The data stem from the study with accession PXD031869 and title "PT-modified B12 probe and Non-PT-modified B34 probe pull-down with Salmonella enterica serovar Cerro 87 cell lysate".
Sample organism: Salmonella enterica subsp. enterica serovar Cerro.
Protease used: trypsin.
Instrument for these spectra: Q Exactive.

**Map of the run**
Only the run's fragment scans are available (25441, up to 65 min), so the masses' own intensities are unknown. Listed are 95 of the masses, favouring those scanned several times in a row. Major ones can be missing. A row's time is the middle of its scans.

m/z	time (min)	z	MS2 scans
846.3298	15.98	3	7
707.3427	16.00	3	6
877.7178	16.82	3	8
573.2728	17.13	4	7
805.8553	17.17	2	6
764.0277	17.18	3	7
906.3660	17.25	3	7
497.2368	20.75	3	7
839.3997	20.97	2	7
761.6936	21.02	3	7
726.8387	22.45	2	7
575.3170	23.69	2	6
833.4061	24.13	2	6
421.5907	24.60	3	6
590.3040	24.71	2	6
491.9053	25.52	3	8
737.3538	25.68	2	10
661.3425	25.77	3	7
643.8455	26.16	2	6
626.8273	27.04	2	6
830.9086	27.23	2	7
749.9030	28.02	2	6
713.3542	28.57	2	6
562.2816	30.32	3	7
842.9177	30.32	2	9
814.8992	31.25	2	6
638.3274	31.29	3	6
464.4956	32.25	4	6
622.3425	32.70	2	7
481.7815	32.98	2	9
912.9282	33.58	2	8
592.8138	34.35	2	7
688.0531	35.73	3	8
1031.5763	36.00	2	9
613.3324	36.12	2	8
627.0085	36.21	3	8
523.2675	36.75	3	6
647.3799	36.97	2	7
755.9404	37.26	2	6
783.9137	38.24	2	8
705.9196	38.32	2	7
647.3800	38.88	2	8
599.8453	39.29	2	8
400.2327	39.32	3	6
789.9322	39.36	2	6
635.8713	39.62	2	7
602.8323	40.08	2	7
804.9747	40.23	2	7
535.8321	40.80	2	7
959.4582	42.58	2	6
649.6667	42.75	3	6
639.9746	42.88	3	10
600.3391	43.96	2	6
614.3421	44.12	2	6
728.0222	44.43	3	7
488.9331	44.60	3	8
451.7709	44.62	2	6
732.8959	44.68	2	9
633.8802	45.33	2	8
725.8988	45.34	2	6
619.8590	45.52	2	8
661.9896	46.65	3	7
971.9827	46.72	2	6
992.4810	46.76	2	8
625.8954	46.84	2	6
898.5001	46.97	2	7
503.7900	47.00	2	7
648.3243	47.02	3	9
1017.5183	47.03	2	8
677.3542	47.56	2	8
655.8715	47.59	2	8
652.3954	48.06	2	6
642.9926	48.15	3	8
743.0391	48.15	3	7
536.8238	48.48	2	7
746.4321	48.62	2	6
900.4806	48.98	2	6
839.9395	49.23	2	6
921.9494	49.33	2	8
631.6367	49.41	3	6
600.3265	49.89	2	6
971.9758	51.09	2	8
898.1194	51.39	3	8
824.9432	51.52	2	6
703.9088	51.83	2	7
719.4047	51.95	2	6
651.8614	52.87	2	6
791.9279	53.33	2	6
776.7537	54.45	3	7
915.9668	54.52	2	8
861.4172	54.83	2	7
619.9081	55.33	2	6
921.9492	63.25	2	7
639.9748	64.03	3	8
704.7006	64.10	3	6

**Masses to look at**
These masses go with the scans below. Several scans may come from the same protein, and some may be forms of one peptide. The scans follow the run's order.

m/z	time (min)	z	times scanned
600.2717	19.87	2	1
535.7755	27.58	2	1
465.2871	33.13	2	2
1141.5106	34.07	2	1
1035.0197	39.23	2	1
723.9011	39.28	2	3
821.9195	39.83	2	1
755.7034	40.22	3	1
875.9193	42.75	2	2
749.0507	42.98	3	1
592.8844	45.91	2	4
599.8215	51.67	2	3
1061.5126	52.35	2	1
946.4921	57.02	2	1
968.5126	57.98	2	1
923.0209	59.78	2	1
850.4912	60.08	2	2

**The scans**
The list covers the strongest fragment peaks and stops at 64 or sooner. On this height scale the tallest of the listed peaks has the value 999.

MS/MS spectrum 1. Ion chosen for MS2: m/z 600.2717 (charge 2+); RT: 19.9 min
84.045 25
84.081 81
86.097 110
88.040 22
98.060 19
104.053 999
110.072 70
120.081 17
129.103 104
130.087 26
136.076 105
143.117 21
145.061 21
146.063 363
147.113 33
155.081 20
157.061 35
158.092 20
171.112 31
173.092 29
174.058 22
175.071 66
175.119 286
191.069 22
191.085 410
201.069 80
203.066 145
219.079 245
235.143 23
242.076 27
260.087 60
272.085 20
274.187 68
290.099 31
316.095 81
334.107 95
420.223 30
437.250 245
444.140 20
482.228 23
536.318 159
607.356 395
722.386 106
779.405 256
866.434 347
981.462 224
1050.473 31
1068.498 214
Fragment matches: y1 (175.119); y2 (274.187); y3 (437.250); y4 (536.318); y5 (607.356); y6 (722.386); y7 (779.405); y8 (866.434); y9 (981.462); y10 (1068.498); b2 (219.079); b3 (334.107); y1-NH3 (158.092); y3-NH3 (420.223); y9-H2O²⁺ (482.228); b2-H2O (201.069); b3-H2O (316.095); a2 (191.085); int(AV-CO) (143.117); int(SG) (145.061); int(AV) (171.112); int(SD-CO) (175.071); int(SD) (203.066); int(DSG-H2O) (242.076); int(DSG) (260.087); int(SDS-H2O) (272.085); int(SDS) (290.099); imm(D) (88.040); imm(M) (104.053); imm(Y) (136.076)
First choice: MSDSGDAVYVR
Chance of being right: 99%

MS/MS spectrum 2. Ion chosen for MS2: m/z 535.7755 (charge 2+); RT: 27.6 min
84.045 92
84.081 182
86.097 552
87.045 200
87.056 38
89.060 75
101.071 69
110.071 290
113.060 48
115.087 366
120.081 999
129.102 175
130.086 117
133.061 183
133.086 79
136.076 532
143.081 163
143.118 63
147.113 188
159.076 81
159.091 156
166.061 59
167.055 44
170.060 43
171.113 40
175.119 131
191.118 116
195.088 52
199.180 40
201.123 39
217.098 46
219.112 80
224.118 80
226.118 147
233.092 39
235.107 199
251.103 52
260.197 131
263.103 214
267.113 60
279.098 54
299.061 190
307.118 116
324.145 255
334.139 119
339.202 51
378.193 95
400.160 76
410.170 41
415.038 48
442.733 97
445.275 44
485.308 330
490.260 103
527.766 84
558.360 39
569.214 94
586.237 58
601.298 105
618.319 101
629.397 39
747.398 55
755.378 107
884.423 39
Fragment matches: y1 (147.113); y2 (260.197); y4 (485.308); y6 (747.398); y7²⁺ (442.733); b2 (324.145); b4 (586.237); y1-H2O (129.102); y1-NH3 (130.086); int(PQL) (339.202); int(HFD) (400.160); imm(Q-NH3) (84.045); imm(K-NH3) (84.081); imm(L/I) (86.097); imm(Q) (101.071); imm(H) (110.071); imm(F) (120.081); imm(W) (159.091)
First choice: WHFDPQLK
Chance of being right: 99%

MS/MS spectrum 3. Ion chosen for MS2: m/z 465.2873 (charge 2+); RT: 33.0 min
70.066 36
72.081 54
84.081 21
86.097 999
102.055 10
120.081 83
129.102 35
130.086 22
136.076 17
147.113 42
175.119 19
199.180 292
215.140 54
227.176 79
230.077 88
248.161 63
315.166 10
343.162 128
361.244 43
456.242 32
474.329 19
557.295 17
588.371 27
Fragment matches: y1 (147.113); y2 (248.161); y3 (361.244); y4 (474.329); y5 (588.371); b2 (227.176); b4 (456.242); y1-H2O (129.102); y1-NH3 (130.086); a2 (199.180); int(LT) (215.140); int(DN) (230.077); int(LDN) (343.162); imm(K-NH3) (84.081); imm(L/I) (86.097)
First choice: LLDNLLTK
Chance of being right: 99%

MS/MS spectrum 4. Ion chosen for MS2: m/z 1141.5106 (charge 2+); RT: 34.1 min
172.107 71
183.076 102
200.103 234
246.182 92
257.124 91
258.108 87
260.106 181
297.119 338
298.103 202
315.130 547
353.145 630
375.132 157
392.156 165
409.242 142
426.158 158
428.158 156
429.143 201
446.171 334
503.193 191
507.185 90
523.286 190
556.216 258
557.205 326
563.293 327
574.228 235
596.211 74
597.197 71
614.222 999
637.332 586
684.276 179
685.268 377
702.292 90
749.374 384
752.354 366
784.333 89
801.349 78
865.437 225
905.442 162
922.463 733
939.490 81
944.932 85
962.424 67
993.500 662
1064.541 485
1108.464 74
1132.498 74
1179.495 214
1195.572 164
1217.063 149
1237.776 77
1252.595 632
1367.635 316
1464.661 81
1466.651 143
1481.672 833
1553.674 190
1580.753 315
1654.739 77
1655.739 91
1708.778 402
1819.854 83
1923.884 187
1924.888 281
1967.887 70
Fragment matches: y5 (563.293); y6 (749.374); y9 (1108.464); y10 (1179.495); y13 (1466.651); y14 (1553.674); y15 (1654.739); y18 (1923.884); y18²⁺ (962.424); b3 (258.108); parent-H2O²⁺ (1132.498); y15 M+1 (1655.739); y18 M+1 (1924.888)
First choice: ADATPATTSSSIADEDWPAYGR
Chance of being right: 85%
Also possible: anything else (prob. 15%)

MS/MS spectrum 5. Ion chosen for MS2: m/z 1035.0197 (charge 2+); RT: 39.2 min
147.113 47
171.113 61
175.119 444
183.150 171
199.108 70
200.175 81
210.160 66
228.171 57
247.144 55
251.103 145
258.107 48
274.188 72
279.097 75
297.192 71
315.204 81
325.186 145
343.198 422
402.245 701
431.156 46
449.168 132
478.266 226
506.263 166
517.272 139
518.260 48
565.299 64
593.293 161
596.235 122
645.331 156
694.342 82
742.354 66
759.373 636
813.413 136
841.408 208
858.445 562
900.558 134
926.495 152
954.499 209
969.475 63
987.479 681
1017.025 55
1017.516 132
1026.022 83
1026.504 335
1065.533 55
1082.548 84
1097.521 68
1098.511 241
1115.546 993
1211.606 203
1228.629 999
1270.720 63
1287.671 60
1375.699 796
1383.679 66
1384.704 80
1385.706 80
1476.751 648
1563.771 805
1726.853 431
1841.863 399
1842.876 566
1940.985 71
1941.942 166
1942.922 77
Fragment matches: y1 (175.119); y2 (274.188); y3 (402.245); y4 (517.272); y5 (645.331); y6 (759.373); y7 (858.445); y8 (987.479); y9 (1115.546); y10 (1228.629); y11 (1375.699); y12 (1476.751); y13 (1563.771); y14 (1726.853); y15 (1841.863); b2 (228.171); b3 (343.198); b4 (506.263); b5 (593.293); b6 (694.342); b7 (841.408); b8 (954.499); b9 (1082.548); b10 (1211.606); y6-NH3 (742.354); y8-H2O (969.475); y9-H2O (1097.521); y9-NH3 (1098.511); b2-H2O (210.160); b3-H2O (325.186); b9-NH3 (1065.533); a2 (200.175); a3 (315.204); a4 (478.266); a5 (565.299); a7 (813.413); a8 (926.495); parent-H2O²⁺ (1026.022); parent-NH3²⁺ (1026.504); int(YS) (251.103); int(QE) (258.107); int(DY) (279.097); int(FLQE) (518.260); y15 M+1 (1842.876)
First choice: KVDYSTFLQEVNQDQVR
Chance of being right: 99%

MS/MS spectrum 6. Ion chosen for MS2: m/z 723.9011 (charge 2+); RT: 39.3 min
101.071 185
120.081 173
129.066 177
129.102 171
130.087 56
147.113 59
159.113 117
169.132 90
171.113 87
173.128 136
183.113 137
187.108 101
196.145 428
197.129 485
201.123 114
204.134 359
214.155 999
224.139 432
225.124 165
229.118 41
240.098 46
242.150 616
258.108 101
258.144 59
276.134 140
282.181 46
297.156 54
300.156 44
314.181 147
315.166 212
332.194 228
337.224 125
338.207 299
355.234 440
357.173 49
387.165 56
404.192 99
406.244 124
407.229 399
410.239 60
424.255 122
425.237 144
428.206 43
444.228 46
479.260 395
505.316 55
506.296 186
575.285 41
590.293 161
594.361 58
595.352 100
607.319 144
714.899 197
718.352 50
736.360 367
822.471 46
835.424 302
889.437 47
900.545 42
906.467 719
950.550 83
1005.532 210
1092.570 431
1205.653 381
Fragment matches: y1 (147.113); y2 (204.134); y3 (332.194); y4 (479.260); y5 (607.319); y6 (736.360); y7 (835.424); y8 (906.467); y9 (1005.532); y10 (1092.570); y11 (1205.653); b2 (242.150); b3 (355.234); y1-H2O (129.102); y1-NH3 (130.087); y2-NH3 (187.108); y3-H2O (314.181); y3-NH3 (315.166); y5-NH3 (590.293); y6-H2O (718.352); y8-NH3 (889.437); b2-H2O (224.139); b2-NH3 (225.124); b3-H2O (337.224); b3-NH3 (338.207); b4-H2O (424.255); b4-NH3 (425.237); b6-H2O (594.361); b8-H2O (822.471); a1 (101.071); a2 (214.155); parent-H2O²⁺ (714.899); int(VA) (171.113); int(LS-CO) (173.128); int(LS-H2O) (183.113); int(LS) (201.123); int(VE) (229.118); int(EQ-H2O) (240.098); int(EQ) (258.108); int(SVA) (258.144); int(QF) (276.134); int(AVE) (300.156); int(QFQ) (404.192); imm(F) (120.081)
First choice: QLLSVAVEQFQGK
Chance of being right: 99%

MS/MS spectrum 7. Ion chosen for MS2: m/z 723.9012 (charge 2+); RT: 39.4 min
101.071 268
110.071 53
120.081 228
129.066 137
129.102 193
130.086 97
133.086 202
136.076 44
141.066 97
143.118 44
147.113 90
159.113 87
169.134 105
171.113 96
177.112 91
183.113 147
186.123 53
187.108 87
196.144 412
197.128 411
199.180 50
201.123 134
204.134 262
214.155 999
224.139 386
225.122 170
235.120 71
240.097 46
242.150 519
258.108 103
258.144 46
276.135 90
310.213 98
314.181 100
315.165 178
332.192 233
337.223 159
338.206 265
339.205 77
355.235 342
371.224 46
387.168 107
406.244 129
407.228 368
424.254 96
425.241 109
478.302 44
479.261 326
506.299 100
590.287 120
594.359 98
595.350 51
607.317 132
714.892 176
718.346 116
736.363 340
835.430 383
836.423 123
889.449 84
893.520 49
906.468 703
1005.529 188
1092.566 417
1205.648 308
Same precursor as scan 6 and at about the same time. Recurring here: that scan's y4, y5, y6, y7, y8, y9, y10 and y11.
Fragment matches: y1 (147.113); y2 (204.134); y3 (332.192); y4 (479.261); y5 (607.317); y6 (736.363); y7 (835.430); y8 (906.468); y9 (1005.529); y10 (1092.566); y11 (1205.648); b2 (242.150); b3 (355.235); y1-H2O (129.102); y1-NH3 (130.086); y2-H2O (186.123); y2-NH3 (187.108); y3-H2O (314.181); y3-NH3 (315.165); y5-NH3 (590.287); y6-H2O (718.346); y8-NH3 (889.449); b2-H2O (224.139); b2-NH3 (225.122); b3-H2O (337.223); b3-NH3 (338.206); b4-H2O (424.254); b4-NH3 (425.241); b6-H2O (594.359); b6-NH3 (595.350); a1 (101.071); a2 (214.155); parent-H2O²⁺ (714.892); int(VA-CO) (143.118); int(VA) (171.113); int(LS-H2O) (183.113); int(LS) (201.123); int(EQ-H2O) (240.097); int(EQ) (258.108); int(SVA) (258.144); int(QF) (276.135); imm(F) (120.081)
First choice: QLLSVAVEQFQGK
Chance of being right: 99%

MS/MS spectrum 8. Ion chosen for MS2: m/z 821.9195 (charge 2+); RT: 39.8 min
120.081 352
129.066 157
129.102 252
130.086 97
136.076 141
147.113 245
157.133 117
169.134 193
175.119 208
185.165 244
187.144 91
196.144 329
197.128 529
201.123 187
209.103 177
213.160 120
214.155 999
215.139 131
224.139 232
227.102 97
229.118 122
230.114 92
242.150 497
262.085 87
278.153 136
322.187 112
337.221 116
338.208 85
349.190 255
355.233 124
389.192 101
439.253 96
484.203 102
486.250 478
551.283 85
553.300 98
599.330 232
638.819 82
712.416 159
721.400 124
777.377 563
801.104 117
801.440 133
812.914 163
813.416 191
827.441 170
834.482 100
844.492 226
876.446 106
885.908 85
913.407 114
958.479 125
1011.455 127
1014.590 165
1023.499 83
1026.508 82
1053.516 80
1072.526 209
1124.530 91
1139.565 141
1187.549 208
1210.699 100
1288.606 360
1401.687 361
Fragment matches: y1 (147.113); y2 (278.153); y3 (349.190); y4 (486.250); y5 (599.330); y6 (712.416); y7 (827.441); y8 (958.479); y9 (1072.526); y10 (1187.549); y11 (1288.606); y12 (1401.687); b2 (242.150); b3 (355.233); y1-H2O (129.102); y1-NH3 (130.086); b2-H2O (224.139); b3-H2O (337.221); b3-NH3 (338.208); b4-NH3 (439.253); b5-H2O (553.300); b8-H2O (913.407); b10-H2O (1139.565); b11-H2O²⁺ (638.819); a2 (214.155); parent-H2O²⁺ (812.914); int(LT-CO) (187.144); int(LT-H2O) (197.128); int(DI-CO) (201.123); int(HA) (209.103); int(LT) (215.139); int(DI) (229.118); int(LHA) (322.187); parent-H2O²⁺ M+1 (813.416)
First choice: QILTDNMDILHAMK
Chance of being right: 99%

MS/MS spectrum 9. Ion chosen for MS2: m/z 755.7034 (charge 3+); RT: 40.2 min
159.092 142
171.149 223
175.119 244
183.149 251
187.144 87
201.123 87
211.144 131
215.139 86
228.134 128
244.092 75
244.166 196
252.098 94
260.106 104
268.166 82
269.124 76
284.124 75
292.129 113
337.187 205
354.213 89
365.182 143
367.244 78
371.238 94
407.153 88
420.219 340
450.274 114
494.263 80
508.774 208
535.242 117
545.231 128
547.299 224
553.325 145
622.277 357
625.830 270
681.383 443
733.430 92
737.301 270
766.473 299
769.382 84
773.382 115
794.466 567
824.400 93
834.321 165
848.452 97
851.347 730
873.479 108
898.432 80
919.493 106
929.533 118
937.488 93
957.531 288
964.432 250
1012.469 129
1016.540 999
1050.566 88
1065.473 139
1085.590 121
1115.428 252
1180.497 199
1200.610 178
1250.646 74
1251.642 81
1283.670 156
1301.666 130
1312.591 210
Fragment matches: y1 (175.119); y4 (420.219); y5 (535.242); y6 (622.277); y7 (737.301); y8 (851.347); y9 (964.432); y10 (1065.473); y11 (1180.497); b3 (367.244); b4 (553.325); b5 (681.383); b6 (794.466); b7 (957.531); b8 (1085.590); b9 (1200.610); b10 (1301.666); y8-NH3 (834.321); b10-H2O (1283.670); a6 (766.473); a7 (929.533); int(PL-CO) (183.149); int(TL-CO) (187.144); int(PL) (211.144); int(TL) (215.139); int(LN) (228.134); int(QD) (244.092); int(YQ) (292.129); int(YQD) (407.153); imm(W) (159.092)
First choice: RPLWQIYQDTLNDSDSSAR
Chance of being right: 99%

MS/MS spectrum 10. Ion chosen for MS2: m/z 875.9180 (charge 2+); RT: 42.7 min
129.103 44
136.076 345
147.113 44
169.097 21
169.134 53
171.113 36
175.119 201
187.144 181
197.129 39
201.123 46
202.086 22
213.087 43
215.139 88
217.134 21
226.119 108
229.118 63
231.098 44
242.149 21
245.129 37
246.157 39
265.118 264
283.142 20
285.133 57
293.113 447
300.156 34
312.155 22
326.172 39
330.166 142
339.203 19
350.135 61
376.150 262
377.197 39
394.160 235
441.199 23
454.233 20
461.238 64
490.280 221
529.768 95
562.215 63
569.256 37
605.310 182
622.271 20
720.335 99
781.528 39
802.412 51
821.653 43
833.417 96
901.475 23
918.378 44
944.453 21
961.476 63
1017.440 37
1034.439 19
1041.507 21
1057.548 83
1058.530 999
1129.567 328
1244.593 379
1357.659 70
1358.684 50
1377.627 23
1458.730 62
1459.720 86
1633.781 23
Fragment matches: y1 (175.119); y2 (246.157); y3 (377.197); y4 (490.280); y5 (605.310); y6 (720.335); y7 (833.417); y8 (961.476); y9 (1058.530); y9²⁺ (529.768); y10 (1129.567); y11 (1244.593); y13 (1458.730); b2 (293.113); b3 (394.160); b5 (622.271); y8-NH3 (944.453); y9-NH3 (1041.507); b3-H2O (376.150); a2 (265.118); int(AP) (169.097); int(TI-CO) (187.144); int(TI-H2O) (197.129); int(ID-CO) (201.123); int(ET-H2O) (213.087); int(TI) (215.139); int(PQ) (226.119); int(ID) (229.118); int(ET) (231.098); int(QI) (242.149); int(LM) (245.129); int(IDA) (300.156); int(TID-H2O) (312.155); int(TID) (330.166); int(PQI) (339.203); int(PQIDD) (569.256); imm(Y) (136.076)
First choice: YETIDAPQIDDLMAR
Chance of being right: 99%

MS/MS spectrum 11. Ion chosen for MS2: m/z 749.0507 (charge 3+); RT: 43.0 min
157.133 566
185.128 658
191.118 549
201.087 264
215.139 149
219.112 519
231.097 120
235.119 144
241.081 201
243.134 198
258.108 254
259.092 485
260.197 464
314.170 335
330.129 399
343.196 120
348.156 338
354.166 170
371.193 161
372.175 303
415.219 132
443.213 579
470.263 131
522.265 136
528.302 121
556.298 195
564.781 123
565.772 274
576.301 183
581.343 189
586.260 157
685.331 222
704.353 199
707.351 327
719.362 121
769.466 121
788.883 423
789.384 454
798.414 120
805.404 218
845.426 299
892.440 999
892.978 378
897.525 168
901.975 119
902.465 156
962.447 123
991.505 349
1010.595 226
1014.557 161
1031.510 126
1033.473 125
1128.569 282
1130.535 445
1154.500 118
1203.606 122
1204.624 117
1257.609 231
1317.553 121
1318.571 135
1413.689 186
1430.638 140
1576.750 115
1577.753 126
Fragment matches: y2 (260.197); y5 (576.301); y7 (704.353); y8 (805.404); y9 (892.440); y10 (991.505); y11 (1128.569); y11²⁺ (564.781); y12 (1257.609); y14 (1413.689); y14²⁺ (707.351); y15 (1576.750); y15²⁺ (788.883); y16²⁺ (845.426); y17²⁺ (901.975); b2 (185.128); b3 (314.170); b4 (443.213); b5 (556.298); a2 (157.133); a4 (415.219); a5 (528.302); int(AE) (201.087); int(EI-CO) (215.139); int(EE-CO) (231.097); int(EE-H2O) (241.081); int(EI) (243.134); int(EE) (259.092); int(AEE) (330.129); int(EEI-H2O) (354.166); int(EEI) (372.175); y15²⁺ M+1 (789.384); y15 M+1 (1577.753)
First choice: LAEEIIYGVEHVSTGASNDIK
Chance of being right: 99%

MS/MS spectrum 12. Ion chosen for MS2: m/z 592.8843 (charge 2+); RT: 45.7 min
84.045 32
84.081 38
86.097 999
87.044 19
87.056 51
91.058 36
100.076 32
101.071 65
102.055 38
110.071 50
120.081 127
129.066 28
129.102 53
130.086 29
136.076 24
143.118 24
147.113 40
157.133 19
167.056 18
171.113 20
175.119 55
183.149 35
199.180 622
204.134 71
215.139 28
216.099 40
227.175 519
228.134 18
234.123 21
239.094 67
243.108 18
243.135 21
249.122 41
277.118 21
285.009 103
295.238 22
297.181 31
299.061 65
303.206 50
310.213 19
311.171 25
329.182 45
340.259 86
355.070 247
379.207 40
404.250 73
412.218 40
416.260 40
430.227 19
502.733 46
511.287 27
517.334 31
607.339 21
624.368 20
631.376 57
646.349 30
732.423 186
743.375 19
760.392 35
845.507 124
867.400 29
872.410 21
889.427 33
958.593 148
Fragment matches: y1 (147.113); y2 (204.134); y3 (303.206); y4 (404.250); y5 (517.334); y6 (631.376); y7 (732.423); y8 (845.507); y9 (958.593); b2 (227.175); b3 (340.259); y1-H2O (129.102); y1-NH3 (130.086); a2 (199.180); int(LT) (215.139); int(TN) (216.099); int(NL) (228.134); int(LTN-H2O) (311.171); int(LTN) (329.182); int(TNLT) (430.227); imm(K-NH3) (84.081); imm(L/I) (86.097); imm(N) (87.056)
First choice: LLLLTNLTVGK
Chance of being right: 99%

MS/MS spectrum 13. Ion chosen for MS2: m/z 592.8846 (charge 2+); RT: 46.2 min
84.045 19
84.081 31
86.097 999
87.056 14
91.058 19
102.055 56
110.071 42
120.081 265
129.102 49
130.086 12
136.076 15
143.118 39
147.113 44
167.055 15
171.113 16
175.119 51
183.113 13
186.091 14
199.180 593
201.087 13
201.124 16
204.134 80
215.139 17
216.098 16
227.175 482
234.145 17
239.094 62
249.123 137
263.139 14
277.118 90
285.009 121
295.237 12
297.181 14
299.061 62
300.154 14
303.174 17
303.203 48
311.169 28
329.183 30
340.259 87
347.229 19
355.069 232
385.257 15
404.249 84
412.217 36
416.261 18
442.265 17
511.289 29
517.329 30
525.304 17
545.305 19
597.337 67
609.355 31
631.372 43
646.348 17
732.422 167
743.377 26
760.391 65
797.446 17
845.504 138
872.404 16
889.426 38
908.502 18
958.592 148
Same precursor as scan 12 and at about the same time. The peaks in common include scan 12's y2, y3, y4, y5, y6, y7, y8 and y9.
Fragment matches: y1 (147.113); y2 (204.134); y3 (303.203); y4 (404.249); y5 (517.329); y6 (631.372); y7 (732.422); y8 (845.504); y9 (958.592); b2 (227.175); b3 (340.259); y1-H2O (129.102); y1-NH3 (130.086); a2 (199.180); int(TV-H2O) (183.113); int(TV) (201.124); int(LT) (215.139); int(TN) (216.098); int(LTN-H2O) (311.169); int(LTN) (329.183); int(LLTN) (442.265); imm(K-NH3) (84.081); imm(L/I) (86.097); imm(N) (87.056)
First choice: LLLLTNLTVGK
Chance of being right: 99%

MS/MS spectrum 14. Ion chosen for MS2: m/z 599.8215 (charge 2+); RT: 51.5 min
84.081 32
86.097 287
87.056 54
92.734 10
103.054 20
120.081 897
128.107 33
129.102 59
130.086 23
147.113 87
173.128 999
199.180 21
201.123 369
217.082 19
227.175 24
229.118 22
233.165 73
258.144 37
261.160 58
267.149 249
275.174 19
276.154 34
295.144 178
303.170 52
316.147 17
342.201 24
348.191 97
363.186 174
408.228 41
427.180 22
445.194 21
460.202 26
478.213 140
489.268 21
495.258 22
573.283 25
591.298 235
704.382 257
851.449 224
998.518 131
Fragment matches: y1 (147.113); y2 (276.154); y3 (363.186); y4 (478.213); y5 (591.298); y6 (704.382); y7 (851.449); y8 (998.518); b2 (201.123); b3 (348.191); b4 (495.258); y1-H2O (129.102); y1-NH3 (130.086); y2-H2O (258.144); y4-H2O (460.202); y5-H2O (573.283); a2 (173.128); int(IL-CO) (199.180); int(SE) (217.082); int(IL) (227.175); int(LD) (229.118); int(LF-CO) (233.165); int(LF) (261.160); int(FF-CO) (267.149); int(FF) (295.144); int(LDS) (316.147); int(ILD) (342.201); int(LFF) (408.228); int(LDSE) (445.194); int(FILD) (489.268); imm(K-NH3) (84.081); imm(L/I) (86.097); imm(F) (120.081)
First choice: SLFFILDSEK
Chance of being right: 99%

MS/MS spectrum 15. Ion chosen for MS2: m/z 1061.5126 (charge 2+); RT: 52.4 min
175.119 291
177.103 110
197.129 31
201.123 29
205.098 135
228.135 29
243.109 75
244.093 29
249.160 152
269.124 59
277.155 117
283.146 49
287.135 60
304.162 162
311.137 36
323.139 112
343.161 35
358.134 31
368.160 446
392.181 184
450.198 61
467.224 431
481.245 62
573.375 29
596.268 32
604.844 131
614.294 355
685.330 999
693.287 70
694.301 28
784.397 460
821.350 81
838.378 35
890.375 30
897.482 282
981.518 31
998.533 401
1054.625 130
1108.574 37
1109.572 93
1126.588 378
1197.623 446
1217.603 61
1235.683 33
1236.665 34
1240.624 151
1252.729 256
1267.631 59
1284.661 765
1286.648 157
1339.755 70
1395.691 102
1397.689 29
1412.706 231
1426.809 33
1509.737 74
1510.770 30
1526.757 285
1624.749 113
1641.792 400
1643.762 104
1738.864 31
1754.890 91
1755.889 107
Fragment matches: y1 (175.119); y2 (304.162); y3 (467.224); y4 (614.294); y5 (685.330); y6 (784.397); y7 (897.482); y8 (998.533); y9 (1126.588); y10 (1197.623); y11 (1284.661); y12 (1412.706); y13 (1526.757); y14 (1641.792); y15 (1754.890); b2 (205.098); b3 (368.160); b4 (481.245); b5 (596.268); b7 (838.378); y2-NH3 (287.135); y3-NH3 (450.198); y8-NH3 (981.518); y9-H2O (1108.574); y9-NH3 (1109.572); y11-NH3 (1267.631); y12-NH3 (1395.691); y13-NH3 (1509.737); y14-NH3 (1624.749); b6-NH3 (693.287); b7-NH3 (821.350); a2 (177.103); int(NQ) (243.109); int(YL-CO) (249.160); int(YL) (277.155); int(FY-CO) (283.146); int(FY) (311.137); int(LDN) (343.161); int(DNQ) (358.134); int(YLD) (392.181); y15 M+1 (1755.889)
First choice: GFYLDNQSAQTLVAFYER
Chance of being right: 99%

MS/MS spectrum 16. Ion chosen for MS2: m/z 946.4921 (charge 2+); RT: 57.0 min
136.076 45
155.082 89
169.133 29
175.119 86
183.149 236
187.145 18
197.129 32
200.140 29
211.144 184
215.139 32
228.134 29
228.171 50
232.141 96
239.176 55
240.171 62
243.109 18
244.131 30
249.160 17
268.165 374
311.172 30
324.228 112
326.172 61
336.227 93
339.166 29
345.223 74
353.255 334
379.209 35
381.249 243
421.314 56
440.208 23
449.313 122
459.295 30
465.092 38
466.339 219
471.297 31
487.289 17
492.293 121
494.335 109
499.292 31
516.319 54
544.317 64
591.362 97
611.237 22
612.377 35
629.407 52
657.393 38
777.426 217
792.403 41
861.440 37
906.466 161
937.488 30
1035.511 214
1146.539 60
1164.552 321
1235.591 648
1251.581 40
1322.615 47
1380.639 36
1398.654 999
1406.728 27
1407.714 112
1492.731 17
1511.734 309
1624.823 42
Fragment matches: y1 (175.119); y2 (232.141); y3 (345.223); y4 (492.293); y5 (591.362); y7 (777.426); y8 (906.466); y9 (1035.511); y10 (1164.552); y11 (1235.591); y12 (1398.654); y13 (1511.734); y14 (1624.823); y15²⁺ (861.440); b3 (268.165); b4 (381.249); b5 (494.335); b6 (657.393); y10-H2O (1146.539); y12-H2O (1380.639); a3 (240.171); a4 (353.255); a5 (466.339); parent-H2O²⁺ (937.488); int(GP) (155.082); int(PL-CO) (183.149); int(PL) (211.144); int(PLL) (324.228); int(PLLY) (487.289); imm(Y) (136.076)
First choice: LGPLLYAEEEGEVFLGR
Chance of being right: 99%

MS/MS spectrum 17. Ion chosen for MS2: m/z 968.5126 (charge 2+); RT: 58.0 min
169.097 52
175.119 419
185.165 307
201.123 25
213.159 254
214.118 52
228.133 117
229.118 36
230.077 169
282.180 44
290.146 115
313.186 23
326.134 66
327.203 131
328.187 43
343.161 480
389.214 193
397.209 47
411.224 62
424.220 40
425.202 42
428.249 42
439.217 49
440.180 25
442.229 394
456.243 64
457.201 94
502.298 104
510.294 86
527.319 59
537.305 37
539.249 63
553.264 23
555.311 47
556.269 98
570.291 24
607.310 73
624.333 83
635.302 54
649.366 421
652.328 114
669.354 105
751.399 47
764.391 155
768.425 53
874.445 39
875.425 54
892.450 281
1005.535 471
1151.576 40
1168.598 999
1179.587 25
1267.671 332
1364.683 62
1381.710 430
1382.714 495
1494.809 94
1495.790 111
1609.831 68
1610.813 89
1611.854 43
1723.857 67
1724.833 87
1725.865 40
Fragment matches: y1 (175.119); y2 (290.146); y3 (389.214); y4 (502.298); y5 (649.366); y6 (764.391); y7 (892.450); y8 (1005.535); y9 (1168.598); y10 (1267.671); y11 (1381.710); y13 (1609.831); y14 (1723.857); b2 (213.159); b3 (327.203); b4 (442.229); b5 (555.311); b6 (669.354); b7 (768.425); y7-H2O (874.445); y7-NH3 (875.425); y9-NH3 (1151.576); y11-NH3 (1364.683); b4-H2O (424.220); b4-NH3 (425.202); b5-H2O (537.305); b6-NH3 (652.328); b7-NH3 (751.399); a2 (185.165); a5 (527.319); int(DL-CO) (201.123); int(NV) (214.118); int(LN) (228.133); int(DL) (229.118); int(ND) (230.077); int(IVD) (328.187); int(LND) (343.161); int(LNDL) (456.243); int(NDLN) (457.201); y11 M+1 (1382.714)
First choice: VLNDLNVYLQDFIVDR
Chance of being right: 99%

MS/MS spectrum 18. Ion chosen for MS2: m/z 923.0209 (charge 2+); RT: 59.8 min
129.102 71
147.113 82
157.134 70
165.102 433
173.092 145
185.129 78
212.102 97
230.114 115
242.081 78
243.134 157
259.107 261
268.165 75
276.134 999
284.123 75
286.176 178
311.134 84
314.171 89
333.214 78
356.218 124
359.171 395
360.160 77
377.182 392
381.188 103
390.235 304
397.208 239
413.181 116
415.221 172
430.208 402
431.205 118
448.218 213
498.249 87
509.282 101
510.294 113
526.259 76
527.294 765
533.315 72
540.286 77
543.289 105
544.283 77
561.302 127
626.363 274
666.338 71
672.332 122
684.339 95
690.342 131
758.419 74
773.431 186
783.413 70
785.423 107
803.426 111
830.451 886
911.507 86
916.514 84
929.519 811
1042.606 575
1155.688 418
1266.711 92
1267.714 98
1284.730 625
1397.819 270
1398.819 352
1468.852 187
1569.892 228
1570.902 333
Fragment matches: y1 (147.113); y3 (333.214); y4 (390.235); y5 (527.294); y6 (626.363); y7 (773.431); y8 (830.451); y9 (929.519); y10 (1042.606); y11 (1155.688); y12 (1284.730); y13 (1397.819); y14 (1468.852); y15 (1569.892); b2 (276.134); b3 (377.182); b4 (448.218); b5 (561.302); b6 (690.342); b7 (803.426); b8 (916.514); y1-H2O (129.102); y5-H2O (509.282); y9-H2O (911.507); y12-H2O (1266.711); y12-NH3 (1267.714); b2-NH3 (259.107); b3-H2O (359.171); b4-H2O (430.208); b5-H2O (543.289); b6-H2O (672.332); b7-H2O (785.423); int(AI-CO) (157.134); int(TA) (173.092); int(AI) (185.129); int(QT-H2O) (212.102); int(QT) (230.114); int(IE) (243.134); int(TAI-H2O) (268.165); int(TAI) (286.176); int(AIE) (314.171); int(IEL) (356.218); int(VHGS) (381.188); int(TAIE) (415.221); y13 M+1 (1398.819); y15 M+1 (1570.902)
First choice: FQTAIELIVGFVHGSVK
Chance of being right: 99%

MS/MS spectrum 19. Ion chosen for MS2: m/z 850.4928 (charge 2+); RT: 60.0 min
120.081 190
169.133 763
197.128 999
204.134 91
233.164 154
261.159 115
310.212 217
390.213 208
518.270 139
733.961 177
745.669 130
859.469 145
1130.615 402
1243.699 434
Fragment matches: y2 (204.134); y3 (390.213); y4 (518.270); y7 (859.469); y10 (1130.615); y11 (1243.699); b2 (261.159); a2 (233.164); int(PV-CO) (169.133); int(PV) (197.128); int(PVL) (310.212); imm(F) (120.081)
First choice: LFPVLSALEVLQWGK
Chance of being right: 99%

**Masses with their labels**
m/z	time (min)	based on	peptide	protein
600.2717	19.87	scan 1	MSDSGDAVYVR	dptG
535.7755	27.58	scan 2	WHFDPQLK	Membrane-bound PQQ-dependent dehydrogenase, glucose/quinate/shikimate family (A0A2T9Q7U9)
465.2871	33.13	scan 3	LLDNLLTK	ftsH
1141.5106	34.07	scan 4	ADATPATTSSSIADEDWPAYGR	-
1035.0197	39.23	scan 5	KVDYSTFLQEVNQDQVR	ftsH
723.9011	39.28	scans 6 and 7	QLLSVAVEQFQGK	dptG
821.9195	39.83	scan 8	QILTDNMDILHAMK	ftsH
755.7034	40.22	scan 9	RPLWQIYQDTLNDSDSSAR	dptG
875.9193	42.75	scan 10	YETIDAPQIDDLMAR	ftsH
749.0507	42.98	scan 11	LAEEIIYGVEHVSTGASNDIK	ftsH
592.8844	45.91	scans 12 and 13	LLLLTNLTVGK	dptG
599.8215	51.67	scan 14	SLFFILDSEK	dptG
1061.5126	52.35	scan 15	GFYLDNQSAQTLVAFYER	dptG
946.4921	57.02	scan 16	LGPLLYAEEEGEVFLGR	ftsH
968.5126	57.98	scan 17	VLNDLNVYLQDFIVDR	dptG
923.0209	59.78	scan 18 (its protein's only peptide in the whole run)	FQTAIELIVGFVHGSVK	atpB (rests on one peptide)
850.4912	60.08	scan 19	LFPVLSALEVLQWGK	dptG

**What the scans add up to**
- Scans 1, 6, 7, 9, 12, 13, 14, 15, 17 and 19: 8 peptides of DNA phosphorothioation protein DptG (dptG, E2D682). These scans cover residues 221-230, 253-267, 272-306, 323-335, 376-386, 403-420 and 427-437 of its 440 residues.
- Scans 3, 5, 8, 10, 11 and 16: 6 peptides of ATP-dependent zinc metalloprotease FtsH (ftsH, P63343). These scans cover residues 31-47, 77-84, 474-494, 513-529, 562-575 and 581-595 of its 644 residues.